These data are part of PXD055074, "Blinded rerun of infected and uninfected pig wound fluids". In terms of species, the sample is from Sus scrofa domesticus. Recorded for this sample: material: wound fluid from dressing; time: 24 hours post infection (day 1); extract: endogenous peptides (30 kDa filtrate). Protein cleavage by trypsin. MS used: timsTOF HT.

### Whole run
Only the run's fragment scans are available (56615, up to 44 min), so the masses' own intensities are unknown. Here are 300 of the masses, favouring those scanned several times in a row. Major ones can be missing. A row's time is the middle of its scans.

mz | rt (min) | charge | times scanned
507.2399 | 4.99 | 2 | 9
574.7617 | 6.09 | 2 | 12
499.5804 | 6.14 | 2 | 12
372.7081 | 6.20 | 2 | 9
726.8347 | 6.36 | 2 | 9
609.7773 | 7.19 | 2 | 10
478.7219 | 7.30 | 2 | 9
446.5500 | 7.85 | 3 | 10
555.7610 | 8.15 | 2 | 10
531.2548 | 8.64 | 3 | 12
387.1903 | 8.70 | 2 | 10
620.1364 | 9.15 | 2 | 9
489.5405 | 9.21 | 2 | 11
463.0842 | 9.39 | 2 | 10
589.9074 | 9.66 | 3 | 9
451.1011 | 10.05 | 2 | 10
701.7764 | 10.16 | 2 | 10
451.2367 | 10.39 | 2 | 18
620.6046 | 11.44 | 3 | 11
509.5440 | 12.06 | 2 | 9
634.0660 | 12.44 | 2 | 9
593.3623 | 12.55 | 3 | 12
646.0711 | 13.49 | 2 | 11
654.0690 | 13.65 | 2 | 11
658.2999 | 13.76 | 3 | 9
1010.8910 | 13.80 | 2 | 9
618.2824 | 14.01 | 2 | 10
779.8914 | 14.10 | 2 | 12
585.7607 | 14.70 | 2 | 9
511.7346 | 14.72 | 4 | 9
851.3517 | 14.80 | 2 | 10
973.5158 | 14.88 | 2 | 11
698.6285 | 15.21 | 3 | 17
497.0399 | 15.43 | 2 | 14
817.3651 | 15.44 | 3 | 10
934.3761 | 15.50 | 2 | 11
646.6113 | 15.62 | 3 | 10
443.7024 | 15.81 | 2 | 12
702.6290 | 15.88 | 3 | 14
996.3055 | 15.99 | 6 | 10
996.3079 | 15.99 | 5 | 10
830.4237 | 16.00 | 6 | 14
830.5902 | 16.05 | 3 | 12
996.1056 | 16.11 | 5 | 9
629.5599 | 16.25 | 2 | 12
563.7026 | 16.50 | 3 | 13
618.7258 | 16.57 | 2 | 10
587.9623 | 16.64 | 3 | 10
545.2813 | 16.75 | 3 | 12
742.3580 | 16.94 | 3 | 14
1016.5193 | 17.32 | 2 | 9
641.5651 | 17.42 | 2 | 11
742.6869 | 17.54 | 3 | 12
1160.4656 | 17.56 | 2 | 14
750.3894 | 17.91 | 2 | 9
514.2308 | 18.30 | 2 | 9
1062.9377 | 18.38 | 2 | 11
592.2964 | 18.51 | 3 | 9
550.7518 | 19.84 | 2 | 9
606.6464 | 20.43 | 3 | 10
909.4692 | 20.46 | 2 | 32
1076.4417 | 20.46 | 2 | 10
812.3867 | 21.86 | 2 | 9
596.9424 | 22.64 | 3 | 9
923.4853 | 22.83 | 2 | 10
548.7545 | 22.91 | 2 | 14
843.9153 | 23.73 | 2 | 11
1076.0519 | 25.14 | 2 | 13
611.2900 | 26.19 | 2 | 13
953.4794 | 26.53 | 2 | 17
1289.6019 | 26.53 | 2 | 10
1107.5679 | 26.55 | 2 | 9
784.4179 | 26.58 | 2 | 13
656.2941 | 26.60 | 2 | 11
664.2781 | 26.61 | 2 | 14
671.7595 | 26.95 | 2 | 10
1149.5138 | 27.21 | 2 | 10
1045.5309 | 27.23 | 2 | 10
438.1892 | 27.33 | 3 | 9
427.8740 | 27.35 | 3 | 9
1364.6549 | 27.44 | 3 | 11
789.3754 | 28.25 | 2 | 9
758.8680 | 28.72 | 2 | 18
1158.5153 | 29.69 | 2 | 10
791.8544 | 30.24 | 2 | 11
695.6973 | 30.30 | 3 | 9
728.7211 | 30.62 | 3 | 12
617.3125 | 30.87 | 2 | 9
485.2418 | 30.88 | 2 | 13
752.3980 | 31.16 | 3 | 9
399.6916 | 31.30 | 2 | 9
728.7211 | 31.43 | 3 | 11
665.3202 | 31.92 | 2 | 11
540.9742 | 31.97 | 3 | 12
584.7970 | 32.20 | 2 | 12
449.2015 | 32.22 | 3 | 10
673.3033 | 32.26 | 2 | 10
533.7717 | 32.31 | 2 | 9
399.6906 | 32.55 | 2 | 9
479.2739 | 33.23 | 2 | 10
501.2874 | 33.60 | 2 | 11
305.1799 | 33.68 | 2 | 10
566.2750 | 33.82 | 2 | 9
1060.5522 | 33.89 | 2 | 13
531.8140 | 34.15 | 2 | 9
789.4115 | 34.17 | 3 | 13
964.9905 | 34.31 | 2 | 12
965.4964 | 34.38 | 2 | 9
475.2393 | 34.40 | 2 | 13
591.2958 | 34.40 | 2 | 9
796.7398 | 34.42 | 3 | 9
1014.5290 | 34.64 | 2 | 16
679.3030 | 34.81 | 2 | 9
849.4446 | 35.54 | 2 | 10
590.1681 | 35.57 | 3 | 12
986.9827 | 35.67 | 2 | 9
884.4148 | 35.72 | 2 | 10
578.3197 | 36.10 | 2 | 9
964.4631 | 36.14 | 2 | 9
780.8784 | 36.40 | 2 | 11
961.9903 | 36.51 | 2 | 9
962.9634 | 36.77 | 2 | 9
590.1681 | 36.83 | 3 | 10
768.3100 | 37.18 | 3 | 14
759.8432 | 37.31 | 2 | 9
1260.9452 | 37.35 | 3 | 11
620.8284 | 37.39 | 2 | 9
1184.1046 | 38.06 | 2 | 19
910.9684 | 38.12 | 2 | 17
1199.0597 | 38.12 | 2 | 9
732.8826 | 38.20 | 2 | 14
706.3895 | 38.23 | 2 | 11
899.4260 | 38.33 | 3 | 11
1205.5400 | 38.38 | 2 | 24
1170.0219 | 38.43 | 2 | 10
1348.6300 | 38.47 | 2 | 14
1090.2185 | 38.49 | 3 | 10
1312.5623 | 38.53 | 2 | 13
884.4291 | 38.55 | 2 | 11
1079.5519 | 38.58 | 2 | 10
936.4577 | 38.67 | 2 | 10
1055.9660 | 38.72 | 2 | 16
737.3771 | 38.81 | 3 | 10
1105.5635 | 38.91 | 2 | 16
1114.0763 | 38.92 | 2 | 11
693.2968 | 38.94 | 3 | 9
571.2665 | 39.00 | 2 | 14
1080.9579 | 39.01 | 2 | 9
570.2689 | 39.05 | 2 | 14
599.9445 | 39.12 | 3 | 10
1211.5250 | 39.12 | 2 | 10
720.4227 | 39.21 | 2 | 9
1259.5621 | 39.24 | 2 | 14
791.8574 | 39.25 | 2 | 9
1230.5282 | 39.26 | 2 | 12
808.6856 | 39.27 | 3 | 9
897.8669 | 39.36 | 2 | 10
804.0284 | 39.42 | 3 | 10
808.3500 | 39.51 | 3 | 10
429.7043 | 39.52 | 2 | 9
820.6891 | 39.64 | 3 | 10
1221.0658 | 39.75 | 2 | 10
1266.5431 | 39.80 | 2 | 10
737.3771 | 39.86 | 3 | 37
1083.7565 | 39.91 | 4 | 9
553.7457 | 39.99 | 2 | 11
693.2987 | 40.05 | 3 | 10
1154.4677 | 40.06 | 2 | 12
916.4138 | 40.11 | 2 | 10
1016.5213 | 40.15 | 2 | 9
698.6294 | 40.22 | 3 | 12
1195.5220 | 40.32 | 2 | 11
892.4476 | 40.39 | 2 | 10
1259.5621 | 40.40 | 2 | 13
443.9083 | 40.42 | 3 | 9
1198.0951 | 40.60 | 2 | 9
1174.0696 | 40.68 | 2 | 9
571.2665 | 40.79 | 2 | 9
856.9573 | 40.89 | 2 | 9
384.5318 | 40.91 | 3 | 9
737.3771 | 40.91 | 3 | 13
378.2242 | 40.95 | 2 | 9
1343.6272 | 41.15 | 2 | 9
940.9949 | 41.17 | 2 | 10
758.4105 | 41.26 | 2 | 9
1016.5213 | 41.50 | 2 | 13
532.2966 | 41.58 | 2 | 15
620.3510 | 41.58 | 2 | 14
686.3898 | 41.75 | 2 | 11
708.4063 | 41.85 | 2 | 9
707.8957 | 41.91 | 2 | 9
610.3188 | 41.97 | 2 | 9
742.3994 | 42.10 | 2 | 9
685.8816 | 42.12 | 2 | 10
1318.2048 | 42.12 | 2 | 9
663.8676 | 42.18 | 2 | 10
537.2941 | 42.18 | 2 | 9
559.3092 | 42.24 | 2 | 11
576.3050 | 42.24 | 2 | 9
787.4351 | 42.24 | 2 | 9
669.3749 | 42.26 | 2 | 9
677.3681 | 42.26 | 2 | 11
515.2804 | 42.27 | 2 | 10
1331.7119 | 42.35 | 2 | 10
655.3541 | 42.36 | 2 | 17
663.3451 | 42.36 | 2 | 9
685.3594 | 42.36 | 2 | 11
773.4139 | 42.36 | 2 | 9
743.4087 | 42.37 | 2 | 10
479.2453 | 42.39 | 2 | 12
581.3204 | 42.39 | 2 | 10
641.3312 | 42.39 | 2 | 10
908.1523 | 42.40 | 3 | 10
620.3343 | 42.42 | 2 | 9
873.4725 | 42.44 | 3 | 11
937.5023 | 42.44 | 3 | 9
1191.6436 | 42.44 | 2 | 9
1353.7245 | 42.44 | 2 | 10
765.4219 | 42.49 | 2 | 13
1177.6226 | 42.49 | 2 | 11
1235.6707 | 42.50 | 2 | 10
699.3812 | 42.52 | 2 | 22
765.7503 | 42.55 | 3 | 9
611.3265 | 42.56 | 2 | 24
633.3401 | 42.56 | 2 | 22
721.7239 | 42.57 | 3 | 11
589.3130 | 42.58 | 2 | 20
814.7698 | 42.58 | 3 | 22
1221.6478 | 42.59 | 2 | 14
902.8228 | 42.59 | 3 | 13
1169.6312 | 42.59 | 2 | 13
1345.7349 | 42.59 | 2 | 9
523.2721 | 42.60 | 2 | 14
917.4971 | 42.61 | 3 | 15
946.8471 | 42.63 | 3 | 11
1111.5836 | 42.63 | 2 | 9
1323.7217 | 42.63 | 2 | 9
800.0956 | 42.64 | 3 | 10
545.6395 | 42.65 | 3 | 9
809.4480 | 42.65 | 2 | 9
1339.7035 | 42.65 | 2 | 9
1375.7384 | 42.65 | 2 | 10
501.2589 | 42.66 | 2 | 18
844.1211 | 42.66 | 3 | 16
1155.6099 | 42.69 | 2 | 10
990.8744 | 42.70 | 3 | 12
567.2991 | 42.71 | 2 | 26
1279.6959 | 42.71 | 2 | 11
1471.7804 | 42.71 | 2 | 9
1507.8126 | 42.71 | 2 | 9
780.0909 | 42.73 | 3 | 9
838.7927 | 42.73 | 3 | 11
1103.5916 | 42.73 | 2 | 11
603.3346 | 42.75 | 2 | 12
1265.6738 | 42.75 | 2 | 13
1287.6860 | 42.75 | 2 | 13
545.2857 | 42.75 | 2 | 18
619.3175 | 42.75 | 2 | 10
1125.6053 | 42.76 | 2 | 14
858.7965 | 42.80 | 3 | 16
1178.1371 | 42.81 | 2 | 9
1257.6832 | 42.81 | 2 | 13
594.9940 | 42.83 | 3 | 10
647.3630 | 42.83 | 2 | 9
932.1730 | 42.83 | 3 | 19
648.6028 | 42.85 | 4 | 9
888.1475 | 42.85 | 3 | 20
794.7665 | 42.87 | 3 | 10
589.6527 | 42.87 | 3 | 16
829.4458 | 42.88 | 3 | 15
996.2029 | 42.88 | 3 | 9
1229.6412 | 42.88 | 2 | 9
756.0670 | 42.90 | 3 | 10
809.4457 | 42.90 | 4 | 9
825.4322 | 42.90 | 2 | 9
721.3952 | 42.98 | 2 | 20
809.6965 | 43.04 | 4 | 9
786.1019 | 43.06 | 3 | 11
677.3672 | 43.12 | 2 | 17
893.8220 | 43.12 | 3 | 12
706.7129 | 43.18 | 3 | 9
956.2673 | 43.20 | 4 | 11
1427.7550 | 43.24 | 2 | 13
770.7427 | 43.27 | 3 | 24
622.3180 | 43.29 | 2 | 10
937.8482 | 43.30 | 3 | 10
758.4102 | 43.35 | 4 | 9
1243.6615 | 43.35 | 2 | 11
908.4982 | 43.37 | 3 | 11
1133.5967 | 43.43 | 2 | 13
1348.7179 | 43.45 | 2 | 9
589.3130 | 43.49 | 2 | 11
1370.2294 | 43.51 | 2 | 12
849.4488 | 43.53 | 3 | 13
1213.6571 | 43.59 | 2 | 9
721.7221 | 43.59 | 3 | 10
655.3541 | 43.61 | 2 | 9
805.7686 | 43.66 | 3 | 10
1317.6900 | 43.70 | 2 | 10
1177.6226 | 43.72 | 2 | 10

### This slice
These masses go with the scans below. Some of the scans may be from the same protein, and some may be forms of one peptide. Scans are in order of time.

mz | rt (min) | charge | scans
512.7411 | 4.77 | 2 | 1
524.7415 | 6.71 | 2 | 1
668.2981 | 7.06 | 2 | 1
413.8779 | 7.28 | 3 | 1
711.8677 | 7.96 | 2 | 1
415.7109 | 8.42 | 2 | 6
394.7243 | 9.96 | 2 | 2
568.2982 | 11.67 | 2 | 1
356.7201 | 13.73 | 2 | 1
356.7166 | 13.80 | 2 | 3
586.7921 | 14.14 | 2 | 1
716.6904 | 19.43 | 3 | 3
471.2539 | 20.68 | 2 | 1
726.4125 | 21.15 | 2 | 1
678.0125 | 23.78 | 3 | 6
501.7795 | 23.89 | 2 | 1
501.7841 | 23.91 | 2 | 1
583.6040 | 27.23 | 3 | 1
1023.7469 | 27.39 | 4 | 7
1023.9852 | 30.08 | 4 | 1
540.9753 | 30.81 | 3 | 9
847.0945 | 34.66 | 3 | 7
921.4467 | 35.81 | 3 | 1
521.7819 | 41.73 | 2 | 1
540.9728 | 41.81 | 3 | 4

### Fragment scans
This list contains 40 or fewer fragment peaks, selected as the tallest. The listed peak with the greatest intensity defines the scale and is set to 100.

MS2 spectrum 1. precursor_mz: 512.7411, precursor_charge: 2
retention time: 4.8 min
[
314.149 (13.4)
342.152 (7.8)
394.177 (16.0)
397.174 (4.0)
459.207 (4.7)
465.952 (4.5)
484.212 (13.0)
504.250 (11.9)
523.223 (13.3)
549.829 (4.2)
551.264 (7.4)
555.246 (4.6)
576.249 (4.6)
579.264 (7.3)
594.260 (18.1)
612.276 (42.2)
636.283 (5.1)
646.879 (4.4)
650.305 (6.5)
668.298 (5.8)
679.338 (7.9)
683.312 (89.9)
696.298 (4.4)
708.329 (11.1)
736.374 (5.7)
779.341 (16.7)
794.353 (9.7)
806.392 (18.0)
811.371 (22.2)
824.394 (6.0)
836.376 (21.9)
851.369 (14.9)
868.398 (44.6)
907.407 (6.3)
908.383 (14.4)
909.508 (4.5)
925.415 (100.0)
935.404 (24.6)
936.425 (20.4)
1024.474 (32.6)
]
Proposed peptide: VGGQAGAHGAEA (firm)
Protein: Hemoglobin subunit alpha (HBA, P01965) (or a close relative)
Fragment assignments: y5 484.212, y7 612.276, y8 683.312, y9 811.371, y10 868.398, y11 925.415, b10 806.392, y7-H2O 594.260, y10-NH3 851.369, y11-H2O 907.407, y11-NH3 908.383, int. GGQA 314.149

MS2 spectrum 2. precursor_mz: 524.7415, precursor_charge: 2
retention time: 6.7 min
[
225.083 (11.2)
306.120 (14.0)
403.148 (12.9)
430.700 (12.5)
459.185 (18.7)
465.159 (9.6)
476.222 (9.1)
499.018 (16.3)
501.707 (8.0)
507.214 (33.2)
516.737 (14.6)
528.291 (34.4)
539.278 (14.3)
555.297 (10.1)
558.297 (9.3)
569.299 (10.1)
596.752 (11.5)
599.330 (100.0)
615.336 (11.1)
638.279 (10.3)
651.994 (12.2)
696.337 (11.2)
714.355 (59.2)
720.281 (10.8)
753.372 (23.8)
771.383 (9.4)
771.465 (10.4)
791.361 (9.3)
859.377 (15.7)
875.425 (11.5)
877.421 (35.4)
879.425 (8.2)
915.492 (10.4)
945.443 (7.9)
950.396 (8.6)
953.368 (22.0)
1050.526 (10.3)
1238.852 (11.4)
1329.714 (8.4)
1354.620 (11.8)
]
Proposed peptide: GNYDAAQRGP (firm)
Protein: Serum amyloid A-2 protein (SAA2, P0DSO0)
Fragment assignments: y5 528.291, y6 599.330, y7 714.355, y8 877.421, y8-NH3 2+ 430.700, b8-NH3 859.377

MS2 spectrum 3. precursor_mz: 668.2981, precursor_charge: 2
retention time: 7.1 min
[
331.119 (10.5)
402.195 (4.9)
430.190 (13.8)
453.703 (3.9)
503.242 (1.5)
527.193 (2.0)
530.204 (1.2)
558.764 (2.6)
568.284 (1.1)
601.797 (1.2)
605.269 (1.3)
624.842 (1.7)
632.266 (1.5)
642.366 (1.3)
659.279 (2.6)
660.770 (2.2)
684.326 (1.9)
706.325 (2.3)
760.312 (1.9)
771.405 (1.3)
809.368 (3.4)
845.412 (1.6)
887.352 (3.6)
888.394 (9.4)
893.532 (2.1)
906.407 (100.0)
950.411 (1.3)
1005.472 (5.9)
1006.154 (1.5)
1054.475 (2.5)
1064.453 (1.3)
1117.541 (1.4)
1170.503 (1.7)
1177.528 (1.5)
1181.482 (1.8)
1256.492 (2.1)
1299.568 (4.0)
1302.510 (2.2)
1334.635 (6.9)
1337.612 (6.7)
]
Proposed peptide: SDQVPDTESETK (fair)
Protein: Complement C3 (C3, P01025), if the peptide is right
Fragment assignments: y7 809.368, y8 906.407, y8 2+ 453.703, y9 1005.472, y9 2+ 503.242, b3 331.119, b4 430.190, y8-H2O 888.394, y10-NH3 2+ 558.764, a4 402.195

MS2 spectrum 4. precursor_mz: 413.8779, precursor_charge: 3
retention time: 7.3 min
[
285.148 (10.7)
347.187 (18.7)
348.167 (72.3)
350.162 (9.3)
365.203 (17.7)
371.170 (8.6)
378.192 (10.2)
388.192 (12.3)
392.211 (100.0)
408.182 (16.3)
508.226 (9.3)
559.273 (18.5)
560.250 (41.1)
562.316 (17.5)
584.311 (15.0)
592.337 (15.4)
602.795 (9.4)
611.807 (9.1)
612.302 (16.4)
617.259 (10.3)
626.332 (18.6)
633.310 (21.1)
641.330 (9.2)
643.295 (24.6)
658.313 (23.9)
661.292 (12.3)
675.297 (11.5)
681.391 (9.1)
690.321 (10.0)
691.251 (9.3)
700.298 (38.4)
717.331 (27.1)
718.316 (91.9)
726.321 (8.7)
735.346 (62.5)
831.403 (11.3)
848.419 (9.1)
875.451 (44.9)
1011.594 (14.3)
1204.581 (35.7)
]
Proposed peptide: QVHPDTGISSKA (fair)
Protein: Histone H2B (A0A8W4FCQ5), if the peptide is right
Fragment assignments: y4 392.211, y6 562.316, y9 875.451, b7 735.346, b8 848.419, b3-NH3 348.167, b5-NH3 560.250, b6-NH3 661.292, b7-H2O 717.331, b7-NH3 718.316, b8-NH3 831.403

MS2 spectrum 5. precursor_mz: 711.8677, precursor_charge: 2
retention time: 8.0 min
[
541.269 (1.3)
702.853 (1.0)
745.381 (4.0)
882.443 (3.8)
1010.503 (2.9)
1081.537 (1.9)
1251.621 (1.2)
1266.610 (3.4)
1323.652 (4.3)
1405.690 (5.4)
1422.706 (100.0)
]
Proposed peptide: VGGQAGAHGAEALER (good)
Protein: Hemoglobin subunit alpha (HBA, P01965) (or a close relative)
Fragment assignments: y7 745.381, y8 882.443, y10 1010.503, y11 1081.537, y13 1266.610, y14 1323.652, b7 541.269, parent-H2O 2+ 702.853, parent 1422.706

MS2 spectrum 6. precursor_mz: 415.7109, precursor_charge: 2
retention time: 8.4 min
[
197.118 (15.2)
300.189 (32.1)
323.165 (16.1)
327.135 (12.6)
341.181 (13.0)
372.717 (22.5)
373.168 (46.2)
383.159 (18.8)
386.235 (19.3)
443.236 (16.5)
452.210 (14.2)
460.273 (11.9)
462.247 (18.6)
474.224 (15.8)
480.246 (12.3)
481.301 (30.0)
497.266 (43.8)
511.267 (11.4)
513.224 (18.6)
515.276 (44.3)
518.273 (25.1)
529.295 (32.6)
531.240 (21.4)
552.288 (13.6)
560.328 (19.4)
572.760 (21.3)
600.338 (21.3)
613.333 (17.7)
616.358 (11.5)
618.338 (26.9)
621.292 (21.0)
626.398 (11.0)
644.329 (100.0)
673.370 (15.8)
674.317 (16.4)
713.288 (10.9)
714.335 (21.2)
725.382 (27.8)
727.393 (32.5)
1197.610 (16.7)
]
Proposed peptide: TEKDGIPA (good)
Protein: Complement C3 (C3, P01025)
Fragment assignments: y3 300.189, y6 600.338, b4 474.224, b5 531.240, b6 644.329, b3-H2O 341.181, b5-H2O 513.224

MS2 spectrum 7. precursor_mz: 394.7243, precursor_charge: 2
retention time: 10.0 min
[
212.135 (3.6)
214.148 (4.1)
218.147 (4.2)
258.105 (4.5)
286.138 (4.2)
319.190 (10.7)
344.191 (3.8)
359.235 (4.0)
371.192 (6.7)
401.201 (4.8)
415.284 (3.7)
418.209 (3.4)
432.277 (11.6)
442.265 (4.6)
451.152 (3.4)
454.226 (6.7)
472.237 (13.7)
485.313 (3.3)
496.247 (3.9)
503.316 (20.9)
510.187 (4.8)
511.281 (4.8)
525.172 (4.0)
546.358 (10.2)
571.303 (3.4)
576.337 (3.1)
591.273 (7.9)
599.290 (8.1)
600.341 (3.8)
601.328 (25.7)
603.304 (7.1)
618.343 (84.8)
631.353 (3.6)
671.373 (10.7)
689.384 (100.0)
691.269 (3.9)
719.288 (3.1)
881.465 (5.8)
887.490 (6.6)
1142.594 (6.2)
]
Proposed peptide: VADALTKA (firm)
Protein: Hemoglobin subunit alpha (HBA, P01965) (or a close relative)
Fragment assignments: y2 218.147, y3 319.190, y4 432.277, y5 503.316, y6 618.343, y7 689.384, b3 286.138, b6 571.303, y5-H2O 485.313, y6-H2O 600.341, y6-NH3 601.328, y7-H2O 671.373, int. ADA 258.105, int. ADAL 371.192, int. DALT 401.201

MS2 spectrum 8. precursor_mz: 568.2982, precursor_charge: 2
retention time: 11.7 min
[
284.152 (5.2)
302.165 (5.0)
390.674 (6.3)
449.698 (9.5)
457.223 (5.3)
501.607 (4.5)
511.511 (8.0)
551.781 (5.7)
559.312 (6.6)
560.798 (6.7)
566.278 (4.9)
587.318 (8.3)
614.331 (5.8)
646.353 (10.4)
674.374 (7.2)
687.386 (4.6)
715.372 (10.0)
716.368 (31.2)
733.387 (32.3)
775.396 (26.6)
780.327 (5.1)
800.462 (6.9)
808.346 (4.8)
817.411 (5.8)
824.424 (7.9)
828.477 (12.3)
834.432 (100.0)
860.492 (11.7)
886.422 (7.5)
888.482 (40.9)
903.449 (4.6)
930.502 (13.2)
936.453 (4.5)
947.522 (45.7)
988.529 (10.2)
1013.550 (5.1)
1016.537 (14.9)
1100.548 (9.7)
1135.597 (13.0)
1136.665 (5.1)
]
Proposed peptide: STITSREIQT (fair); STLTSREIQT (speculative)
Protein: Histone H2B (A0A8W4FCQ5)
Fragment assignments for the first candidate: y6 733.387, y7 834.432, y8 947.522, b6 646.353, b7 775.396, b8 888.482, b9 1016.537, y6-H2O 715.372, y6-NH3 716.368, y7-NH3 817.411, y8-NH3 930.502, parent 1135.597

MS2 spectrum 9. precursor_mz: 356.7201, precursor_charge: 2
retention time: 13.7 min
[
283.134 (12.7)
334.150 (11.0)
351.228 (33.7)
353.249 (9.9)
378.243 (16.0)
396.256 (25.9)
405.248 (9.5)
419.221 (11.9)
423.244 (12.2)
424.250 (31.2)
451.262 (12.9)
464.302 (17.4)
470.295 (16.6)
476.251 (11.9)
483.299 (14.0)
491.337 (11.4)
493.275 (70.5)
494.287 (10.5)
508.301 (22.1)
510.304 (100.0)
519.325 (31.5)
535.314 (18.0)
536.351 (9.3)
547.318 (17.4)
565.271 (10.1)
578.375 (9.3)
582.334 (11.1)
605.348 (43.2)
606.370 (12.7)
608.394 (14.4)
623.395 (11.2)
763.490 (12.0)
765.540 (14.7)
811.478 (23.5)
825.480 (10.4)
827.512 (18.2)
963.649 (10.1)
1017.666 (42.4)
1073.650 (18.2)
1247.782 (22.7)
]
Proposed peptide: NKPLGLA (good)
Protein: Complement C3 (C3, P01025)
Fragment assignments: y5 470.295, b5 510.304, b6 623.395, b5-NH3 493.275, b6-NH3 606.370

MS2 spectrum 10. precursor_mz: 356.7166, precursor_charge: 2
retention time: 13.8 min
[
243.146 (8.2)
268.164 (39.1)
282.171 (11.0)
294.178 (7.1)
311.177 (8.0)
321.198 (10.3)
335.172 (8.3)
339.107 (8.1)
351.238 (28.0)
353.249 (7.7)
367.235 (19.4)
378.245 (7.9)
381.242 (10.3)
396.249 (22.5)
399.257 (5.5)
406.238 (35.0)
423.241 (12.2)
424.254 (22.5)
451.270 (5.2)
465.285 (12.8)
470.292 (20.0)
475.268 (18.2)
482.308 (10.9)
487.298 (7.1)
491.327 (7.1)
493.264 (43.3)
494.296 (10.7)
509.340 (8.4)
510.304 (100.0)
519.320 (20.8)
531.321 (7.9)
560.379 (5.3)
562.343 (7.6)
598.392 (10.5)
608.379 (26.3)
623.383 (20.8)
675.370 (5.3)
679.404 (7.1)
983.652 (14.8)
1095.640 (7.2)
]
The same precursor as scan 9 and at about the same time. The peaks in common include scan 9's b5, b6 and y5.
Proposed peptide: NKPLGLA (good)
Protein: Complement C3 (C3, P01025)
Fragment assignments: y5 470.292, y6 598.392, b2 243.146, b5 510.304, b6 623.383, a5 482.308, int. PLG 268.164

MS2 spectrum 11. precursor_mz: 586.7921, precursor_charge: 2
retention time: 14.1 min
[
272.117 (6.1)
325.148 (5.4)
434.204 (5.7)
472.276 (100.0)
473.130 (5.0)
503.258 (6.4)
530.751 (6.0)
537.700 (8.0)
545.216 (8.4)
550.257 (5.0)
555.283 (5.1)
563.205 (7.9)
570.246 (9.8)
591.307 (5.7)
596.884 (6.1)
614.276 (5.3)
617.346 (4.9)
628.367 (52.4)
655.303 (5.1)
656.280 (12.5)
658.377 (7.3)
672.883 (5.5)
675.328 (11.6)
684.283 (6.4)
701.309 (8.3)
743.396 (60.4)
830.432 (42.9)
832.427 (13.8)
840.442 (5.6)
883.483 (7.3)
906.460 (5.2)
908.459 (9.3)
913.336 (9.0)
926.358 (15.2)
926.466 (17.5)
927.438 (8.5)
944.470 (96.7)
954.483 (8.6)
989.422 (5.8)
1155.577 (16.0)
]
Proposed peptide: NLDSDGVPVEK (good)
Protein: interstitial collagenase (MMP3, A0A8D2BLV2)
Fragment assignments: y4 472.276, y6 628.367, y7 743.396, y8 830.432, b5 545.216, b7 701.309, y9-H2O 927.438, b3-H2O 325.148, b7-NH3 684.283

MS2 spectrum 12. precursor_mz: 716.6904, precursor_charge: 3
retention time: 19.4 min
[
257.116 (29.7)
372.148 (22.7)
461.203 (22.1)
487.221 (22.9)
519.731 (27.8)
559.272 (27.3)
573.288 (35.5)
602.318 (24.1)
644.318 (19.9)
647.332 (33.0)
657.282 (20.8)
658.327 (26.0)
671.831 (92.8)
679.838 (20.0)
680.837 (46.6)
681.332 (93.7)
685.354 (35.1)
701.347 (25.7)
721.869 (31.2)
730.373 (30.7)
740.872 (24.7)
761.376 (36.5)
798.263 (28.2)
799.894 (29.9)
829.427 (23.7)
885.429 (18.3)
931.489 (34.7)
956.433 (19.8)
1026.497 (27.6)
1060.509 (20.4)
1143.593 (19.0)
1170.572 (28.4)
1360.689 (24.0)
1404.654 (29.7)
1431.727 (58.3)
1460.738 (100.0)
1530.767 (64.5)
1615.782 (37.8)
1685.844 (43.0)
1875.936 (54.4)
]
Proposed peptide: not identified

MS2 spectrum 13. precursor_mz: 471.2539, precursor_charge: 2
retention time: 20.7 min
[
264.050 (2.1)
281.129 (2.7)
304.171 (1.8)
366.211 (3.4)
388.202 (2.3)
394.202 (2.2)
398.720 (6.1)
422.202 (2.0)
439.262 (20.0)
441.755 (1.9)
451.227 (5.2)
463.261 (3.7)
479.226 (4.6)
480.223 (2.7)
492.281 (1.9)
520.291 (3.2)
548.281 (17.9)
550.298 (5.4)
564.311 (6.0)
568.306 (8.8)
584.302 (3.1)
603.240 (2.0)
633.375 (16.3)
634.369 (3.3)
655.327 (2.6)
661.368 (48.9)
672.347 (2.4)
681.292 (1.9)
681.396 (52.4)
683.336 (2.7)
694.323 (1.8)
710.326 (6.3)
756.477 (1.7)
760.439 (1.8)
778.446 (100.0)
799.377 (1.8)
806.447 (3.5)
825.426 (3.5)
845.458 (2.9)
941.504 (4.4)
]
Proposed peptide: YPIEHGII (firm)
Protein: Actin, alpha skeletal muscle (ACTA1, P68137)
Fragment assignments: y4 439.262, y5 568.306, y6 681.396, y7 778.446, y5-H2O 550.298, y7-H2O 760.439, parent 941.504

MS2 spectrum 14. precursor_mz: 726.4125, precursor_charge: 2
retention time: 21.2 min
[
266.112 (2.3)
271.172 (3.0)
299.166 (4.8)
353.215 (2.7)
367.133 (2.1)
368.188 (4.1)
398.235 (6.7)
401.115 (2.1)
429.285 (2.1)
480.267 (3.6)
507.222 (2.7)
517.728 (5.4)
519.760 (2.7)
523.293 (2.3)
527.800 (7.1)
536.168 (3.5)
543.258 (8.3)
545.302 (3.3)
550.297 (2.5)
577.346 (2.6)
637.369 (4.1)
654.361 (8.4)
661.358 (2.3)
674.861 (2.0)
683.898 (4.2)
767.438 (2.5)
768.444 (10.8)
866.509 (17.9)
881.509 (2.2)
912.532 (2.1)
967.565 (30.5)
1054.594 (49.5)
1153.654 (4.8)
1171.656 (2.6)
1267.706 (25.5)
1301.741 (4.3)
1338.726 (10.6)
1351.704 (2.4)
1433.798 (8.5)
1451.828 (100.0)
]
Proposed peptide: LANVSTVLTSKYR (firm)
Protein: Hemoglobin subunit alpha (HBA, P01965) (or a close relative)
Fragment assignments: y5 654.361, y6 767.438, y7 866.509, y8 967.565, y9 1054.594, y9 2+ 527.800, y10 1153.654, y11 1267.706, y12 1338.726, b3 299.166, b4 398.235, y12-NH3 2+ 661.358, b9-H2O 881.509, a3 271.172, parent 1451.828

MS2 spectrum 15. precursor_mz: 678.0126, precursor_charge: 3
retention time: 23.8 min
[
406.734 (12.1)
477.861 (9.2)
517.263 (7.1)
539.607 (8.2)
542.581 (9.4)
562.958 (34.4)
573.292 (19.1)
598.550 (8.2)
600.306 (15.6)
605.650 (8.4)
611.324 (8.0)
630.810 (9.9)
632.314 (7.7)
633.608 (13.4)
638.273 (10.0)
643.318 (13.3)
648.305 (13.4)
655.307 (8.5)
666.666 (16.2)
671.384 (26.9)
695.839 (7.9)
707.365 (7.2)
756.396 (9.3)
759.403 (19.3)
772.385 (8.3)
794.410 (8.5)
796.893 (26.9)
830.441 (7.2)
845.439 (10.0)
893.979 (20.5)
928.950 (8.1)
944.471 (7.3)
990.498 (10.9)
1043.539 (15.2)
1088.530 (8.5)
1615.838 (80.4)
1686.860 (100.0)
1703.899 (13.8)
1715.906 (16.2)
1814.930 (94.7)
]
Proposed peptide: KSEPELDLSSIKEIDEAK selected as M+1 (speculative); GIQSAGSLAAWSM(+15.99)EPVVRR selected as M+1 (speculative)
Protein: Calpastatin (A0A8D1TZA9), if the peptide is right
Fragment assignments for the first candidate: y15 1686.860, b11 2+ 600.306

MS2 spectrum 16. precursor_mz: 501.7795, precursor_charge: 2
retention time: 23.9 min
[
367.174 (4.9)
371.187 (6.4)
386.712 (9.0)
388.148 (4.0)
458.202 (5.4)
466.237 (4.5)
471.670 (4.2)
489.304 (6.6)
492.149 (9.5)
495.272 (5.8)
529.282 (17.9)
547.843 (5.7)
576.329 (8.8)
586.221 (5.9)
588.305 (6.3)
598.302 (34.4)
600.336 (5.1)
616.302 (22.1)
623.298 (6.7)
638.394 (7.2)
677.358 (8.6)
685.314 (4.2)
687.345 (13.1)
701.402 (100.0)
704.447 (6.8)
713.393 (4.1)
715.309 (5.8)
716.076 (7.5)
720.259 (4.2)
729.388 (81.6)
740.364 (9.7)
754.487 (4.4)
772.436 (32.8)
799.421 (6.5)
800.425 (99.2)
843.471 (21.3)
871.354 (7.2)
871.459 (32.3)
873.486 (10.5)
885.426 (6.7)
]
Proposed peptide: ERSGVSLAAL (firm)
Protein: Histone H2B (A0A8W4FCQ5)
Fragment assignments: b5 529.282, b6 616.302, b7 729.388, b8 800.425, b9 871.459, b6-H2O 598.302, a6 588.305, a9 843.471

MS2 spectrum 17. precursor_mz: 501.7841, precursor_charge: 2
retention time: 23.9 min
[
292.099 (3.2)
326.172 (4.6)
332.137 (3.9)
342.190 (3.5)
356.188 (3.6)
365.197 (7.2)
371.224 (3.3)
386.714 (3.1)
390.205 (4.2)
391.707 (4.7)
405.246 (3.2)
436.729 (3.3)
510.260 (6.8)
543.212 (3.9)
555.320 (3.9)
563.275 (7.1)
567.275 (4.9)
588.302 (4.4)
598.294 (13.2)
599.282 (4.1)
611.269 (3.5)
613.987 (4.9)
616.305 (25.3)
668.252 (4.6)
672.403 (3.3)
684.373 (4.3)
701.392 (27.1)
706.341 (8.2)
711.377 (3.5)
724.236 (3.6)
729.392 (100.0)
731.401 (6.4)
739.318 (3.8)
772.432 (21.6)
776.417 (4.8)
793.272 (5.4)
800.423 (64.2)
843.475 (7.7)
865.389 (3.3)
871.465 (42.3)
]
The same precursor as scan 16 and at about the same time. The peaks in common include that scan's b6, b7, b8 and b9.
Proposed peptide: ERSGVSLAAL (tentative)
Protein: Histone H2B (A0A8W4FCQ5), if the peptide is right
Fragment assignments: b6 616.305, b7 729.392, b7 2+ 365.197, b8 800.423, b9 871.465, b6-H2O 598.294, b6-NH3 599.282, b7-H2O 711.377, b7-H2O 2+ 356.188, b8-H2O 2+ 391.707, a7 701.392, a8 772.432

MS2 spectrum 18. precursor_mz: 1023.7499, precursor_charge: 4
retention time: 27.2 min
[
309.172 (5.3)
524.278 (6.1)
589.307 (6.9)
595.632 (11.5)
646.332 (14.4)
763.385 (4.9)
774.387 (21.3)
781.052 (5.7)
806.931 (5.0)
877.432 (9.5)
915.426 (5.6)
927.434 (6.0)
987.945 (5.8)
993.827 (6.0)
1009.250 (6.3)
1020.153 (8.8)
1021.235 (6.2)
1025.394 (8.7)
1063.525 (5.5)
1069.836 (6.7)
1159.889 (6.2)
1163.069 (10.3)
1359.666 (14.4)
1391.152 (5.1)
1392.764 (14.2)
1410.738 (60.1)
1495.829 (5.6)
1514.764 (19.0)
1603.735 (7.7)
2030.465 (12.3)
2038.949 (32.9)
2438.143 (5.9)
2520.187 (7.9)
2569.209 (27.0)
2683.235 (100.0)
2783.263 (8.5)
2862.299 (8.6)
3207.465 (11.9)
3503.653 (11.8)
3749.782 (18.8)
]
Proposed peptide: AETPGTGAAFGGRRALPPNTSNAEENDPPTVELQGGLM(+15.99)PR (tentative)
Protein: a variant or close relative of Coagulation factor XIII A chain (F13A1, A0A8D0VKW7), if the peptide is right
Fragment assignments: y5 589.307, y6 646.332, y7 774.387, y13 1410.738, y14 2+ 763.385, b35 3503.653

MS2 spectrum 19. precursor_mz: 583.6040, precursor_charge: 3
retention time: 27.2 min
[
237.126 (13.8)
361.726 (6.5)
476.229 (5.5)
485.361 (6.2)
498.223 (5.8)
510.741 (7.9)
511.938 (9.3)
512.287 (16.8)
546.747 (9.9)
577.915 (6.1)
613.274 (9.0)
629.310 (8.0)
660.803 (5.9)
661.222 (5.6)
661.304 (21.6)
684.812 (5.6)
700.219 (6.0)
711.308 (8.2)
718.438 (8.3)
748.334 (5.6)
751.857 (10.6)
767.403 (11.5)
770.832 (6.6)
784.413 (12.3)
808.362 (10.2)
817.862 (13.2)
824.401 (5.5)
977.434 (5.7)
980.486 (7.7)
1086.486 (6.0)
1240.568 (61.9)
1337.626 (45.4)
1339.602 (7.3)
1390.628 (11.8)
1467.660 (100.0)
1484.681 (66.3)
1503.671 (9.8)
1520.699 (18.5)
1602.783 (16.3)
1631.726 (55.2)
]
Proposed peptide: unassigned

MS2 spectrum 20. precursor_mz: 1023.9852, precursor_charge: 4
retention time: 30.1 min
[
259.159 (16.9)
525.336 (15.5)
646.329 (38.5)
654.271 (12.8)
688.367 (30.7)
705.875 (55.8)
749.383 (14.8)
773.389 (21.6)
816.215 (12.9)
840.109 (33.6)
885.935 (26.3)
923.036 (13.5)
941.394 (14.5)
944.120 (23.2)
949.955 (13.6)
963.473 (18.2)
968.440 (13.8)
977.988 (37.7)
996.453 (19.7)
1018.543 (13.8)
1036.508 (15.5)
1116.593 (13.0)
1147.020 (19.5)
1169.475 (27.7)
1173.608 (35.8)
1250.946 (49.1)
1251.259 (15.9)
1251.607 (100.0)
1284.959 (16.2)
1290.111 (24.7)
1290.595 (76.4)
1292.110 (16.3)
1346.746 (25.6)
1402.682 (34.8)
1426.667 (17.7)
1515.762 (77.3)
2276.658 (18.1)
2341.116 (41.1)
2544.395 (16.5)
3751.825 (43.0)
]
Proposed peptide: AETPGTGAAFGGRRALPPNTSNAEEN(+0.98)DPPTVELQGGLM(+15.99)PR (speculative); AETPGTGAAFGGRRALPPN(+0.98)TSNAEENDPPTVELQGGLM(+15.99)PR (speculative); AETPGTGAAFGGRRALPPNTSN(+0.98)AEENDPPTVELQGGLM(+15.99)PR (speculative); AETPGTGAAFGGRRALPPNTSNAEENDPPTVELQGGLM(+15.99)PR selected as M+1 (speculative)
Protein: a variant or close relative of Coagulation factor XIII A chain (F13A1, A0A8D0VKW7), if the peptide is right
Fragment assignments for the first candidate: y6 646.329, y13 2+ 705.875, y17 2+ 949.955, y24 2+ 1290.595, y13-CH4SO 1346.746

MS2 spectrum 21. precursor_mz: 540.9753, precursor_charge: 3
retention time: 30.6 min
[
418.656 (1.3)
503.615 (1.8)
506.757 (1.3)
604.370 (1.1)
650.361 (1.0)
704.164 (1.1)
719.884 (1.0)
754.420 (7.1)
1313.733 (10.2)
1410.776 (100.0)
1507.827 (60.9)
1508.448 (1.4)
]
Proposed peptide: none found

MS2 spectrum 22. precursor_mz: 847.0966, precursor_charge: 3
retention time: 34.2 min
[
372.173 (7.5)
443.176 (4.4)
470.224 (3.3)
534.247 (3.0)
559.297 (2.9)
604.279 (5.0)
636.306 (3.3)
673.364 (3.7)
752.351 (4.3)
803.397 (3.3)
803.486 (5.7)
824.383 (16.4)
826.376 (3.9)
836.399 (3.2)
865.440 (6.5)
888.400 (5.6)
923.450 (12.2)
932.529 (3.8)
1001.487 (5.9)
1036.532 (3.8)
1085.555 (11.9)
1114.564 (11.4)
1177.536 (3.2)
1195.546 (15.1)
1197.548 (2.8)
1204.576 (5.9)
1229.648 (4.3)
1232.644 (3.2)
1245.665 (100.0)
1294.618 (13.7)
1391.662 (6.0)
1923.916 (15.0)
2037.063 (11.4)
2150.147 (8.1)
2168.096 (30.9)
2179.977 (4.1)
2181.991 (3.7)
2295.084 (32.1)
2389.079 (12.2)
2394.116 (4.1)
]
Proposed peptide: EEIPPADLSDQVPDTESETKILL (firm)
Protein: Complement C3 (C3, P01025)
Fragment assignments: y7 803.486, y8 932.529, y11 1245.665, y20 2168.096, b3 372.173, b7 752.351, b8 865.440, b11 1195.546, b12 1294.618, b13 1391.662, b20 2181.991, b21 2295.084, b22 2+ 1204.576, b11-H2O 1177.536, int. PDTE 443.176

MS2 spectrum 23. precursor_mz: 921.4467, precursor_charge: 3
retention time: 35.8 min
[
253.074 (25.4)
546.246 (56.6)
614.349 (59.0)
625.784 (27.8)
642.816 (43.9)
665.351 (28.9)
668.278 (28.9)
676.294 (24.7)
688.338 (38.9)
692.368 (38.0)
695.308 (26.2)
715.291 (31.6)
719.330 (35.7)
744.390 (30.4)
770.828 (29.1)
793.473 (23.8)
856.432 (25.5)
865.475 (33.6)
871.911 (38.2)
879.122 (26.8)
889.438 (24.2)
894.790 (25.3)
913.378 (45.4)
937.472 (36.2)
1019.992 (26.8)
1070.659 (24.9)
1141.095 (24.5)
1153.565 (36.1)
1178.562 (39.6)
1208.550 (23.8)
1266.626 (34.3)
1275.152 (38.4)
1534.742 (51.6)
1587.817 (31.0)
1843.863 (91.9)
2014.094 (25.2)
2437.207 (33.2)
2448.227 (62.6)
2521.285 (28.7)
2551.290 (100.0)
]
Proposed peptide: no peptide assigned

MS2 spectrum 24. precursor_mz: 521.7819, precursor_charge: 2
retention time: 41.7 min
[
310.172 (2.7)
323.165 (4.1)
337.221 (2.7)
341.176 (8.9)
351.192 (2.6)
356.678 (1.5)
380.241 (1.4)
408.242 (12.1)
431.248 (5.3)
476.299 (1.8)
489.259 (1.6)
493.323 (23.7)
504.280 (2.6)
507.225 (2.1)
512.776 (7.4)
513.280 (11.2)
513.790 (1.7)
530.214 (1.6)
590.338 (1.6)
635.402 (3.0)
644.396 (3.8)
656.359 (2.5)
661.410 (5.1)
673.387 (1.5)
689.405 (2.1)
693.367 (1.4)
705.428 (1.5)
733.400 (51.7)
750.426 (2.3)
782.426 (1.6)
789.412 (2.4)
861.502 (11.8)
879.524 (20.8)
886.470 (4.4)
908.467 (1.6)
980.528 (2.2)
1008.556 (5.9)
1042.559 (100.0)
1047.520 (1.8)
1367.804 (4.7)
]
Proposed peptide: RPPGLPDKY (firm)
Protein: Serum amyloid A-2 protein (SAA2, P0DSO0)
Fragment assignments: y2 310.172, y7 789.412, y8 886.470, b4 408.242, b7 733.400, b8 861.502, b8 2+ 431.248, a4 380.241, parent-H2O 2+ 512.776, parent-NH3 2+ 513.280

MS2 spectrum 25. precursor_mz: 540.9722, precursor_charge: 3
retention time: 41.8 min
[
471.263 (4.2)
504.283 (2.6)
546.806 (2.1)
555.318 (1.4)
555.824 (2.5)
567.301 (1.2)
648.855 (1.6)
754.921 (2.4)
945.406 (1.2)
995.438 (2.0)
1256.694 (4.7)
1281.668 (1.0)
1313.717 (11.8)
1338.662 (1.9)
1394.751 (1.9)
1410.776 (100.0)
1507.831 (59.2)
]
Proposed peptide: no peptide assigned

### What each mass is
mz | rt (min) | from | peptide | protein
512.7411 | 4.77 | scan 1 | VGGQAGAHGAEA | HBA (or a close relative)
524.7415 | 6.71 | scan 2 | GNYDAAQRGP | SAA2
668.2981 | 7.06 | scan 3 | SDQVPDTESETK (uncertain) | C3, if the peptide is right
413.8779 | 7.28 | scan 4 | QVHPDTGISSKA (uncertain) | Histone H2B (A0A8W4FCQ5), if the peptide is right
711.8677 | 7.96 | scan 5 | VGGQAGAHGAEALER | HBA (or a close relative)
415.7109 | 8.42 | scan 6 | TEKDGIPA | C3
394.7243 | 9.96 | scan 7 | VADALTKA | HBA (or a close relative)
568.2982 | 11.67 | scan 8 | STITSREIQT (I or L uncertain) | Histone H2B (A0A8W4FCQ5)
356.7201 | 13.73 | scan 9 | NKPLGLA | C3
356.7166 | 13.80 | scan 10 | NKPLGLA | C3
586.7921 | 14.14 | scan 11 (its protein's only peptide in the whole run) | NLDSDGVPVEK | MMP3 (rests on one peptide)
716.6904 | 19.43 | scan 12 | unassigned | -
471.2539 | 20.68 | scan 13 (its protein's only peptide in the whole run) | YPIEHGII | ACTA1 (rests on one peptide)
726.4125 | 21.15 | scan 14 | LANVSTVLTSKYR | HBA (or a close relative)
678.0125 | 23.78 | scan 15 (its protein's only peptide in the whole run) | KSEPELDLSSIKEIDEAK selected as M+1 (only a guess) | Calpastatin (A0A8D1TZA9), if the peptide is right (rests on one peptide)
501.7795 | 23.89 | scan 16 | ERSGVSLAAL | Histone H2B (A0A8W4FCQ5)
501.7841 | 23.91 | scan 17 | ERSGVSLAAL (uncertain) | Histone H2B (A0A8W4FCQ5), if the peptide is right
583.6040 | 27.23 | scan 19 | unassigned | -
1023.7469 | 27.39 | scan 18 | AETPGTGAAFGGRRALPPNTSNAEENDPPTVELQGGLM(+15.99)PR (uncertain) | a variant or close relative of F13A1, if the peptide is right
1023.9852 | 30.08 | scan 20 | AETPGTGAAFGGRRALPPNTSNAEEN(+0.98)DPPTVELQGGLM(+15.99)PR (only a guess) | a variant or close relative of F13A1, if the peptide is right
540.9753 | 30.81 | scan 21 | unassigned | -
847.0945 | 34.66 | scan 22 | EEIPPADLSDQVPDTESETKILL | C3
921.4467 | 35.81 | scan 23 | unassigned | -
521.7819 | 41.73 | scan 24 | RPPGLPDKY | SAA2
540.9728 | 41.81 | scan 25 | unassigned | -

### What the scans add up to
- Scans 1, 5, 7 and 14: 4 peptides of Hemoglobin subunit alpha (HBA, P01965). These scans cover residues 17-31, 62-69 and 129-141 of its 141 residues.
- Scans 2 and 24: 2 peptides of Serum amyloid A-2 protein (SAA2, P0DSO0). These scans cover residues 57-66 and 121-129 of its 129 residues.
- Scans 6, 9, 10 and 22: 3 peptides of Complement C3 (C3, P01025). These scans cover residues 424-431, 739-745 and 958-980 of its 1661 residues. Scan 3 may belong here too.
- Scans 8 and 16: 2 peptides of Histone H2B (A0A8W4FCQ5). These scans cover residues 53-62 and 262-271 of its 300 residues. Scans 4 and 17 may belong here too.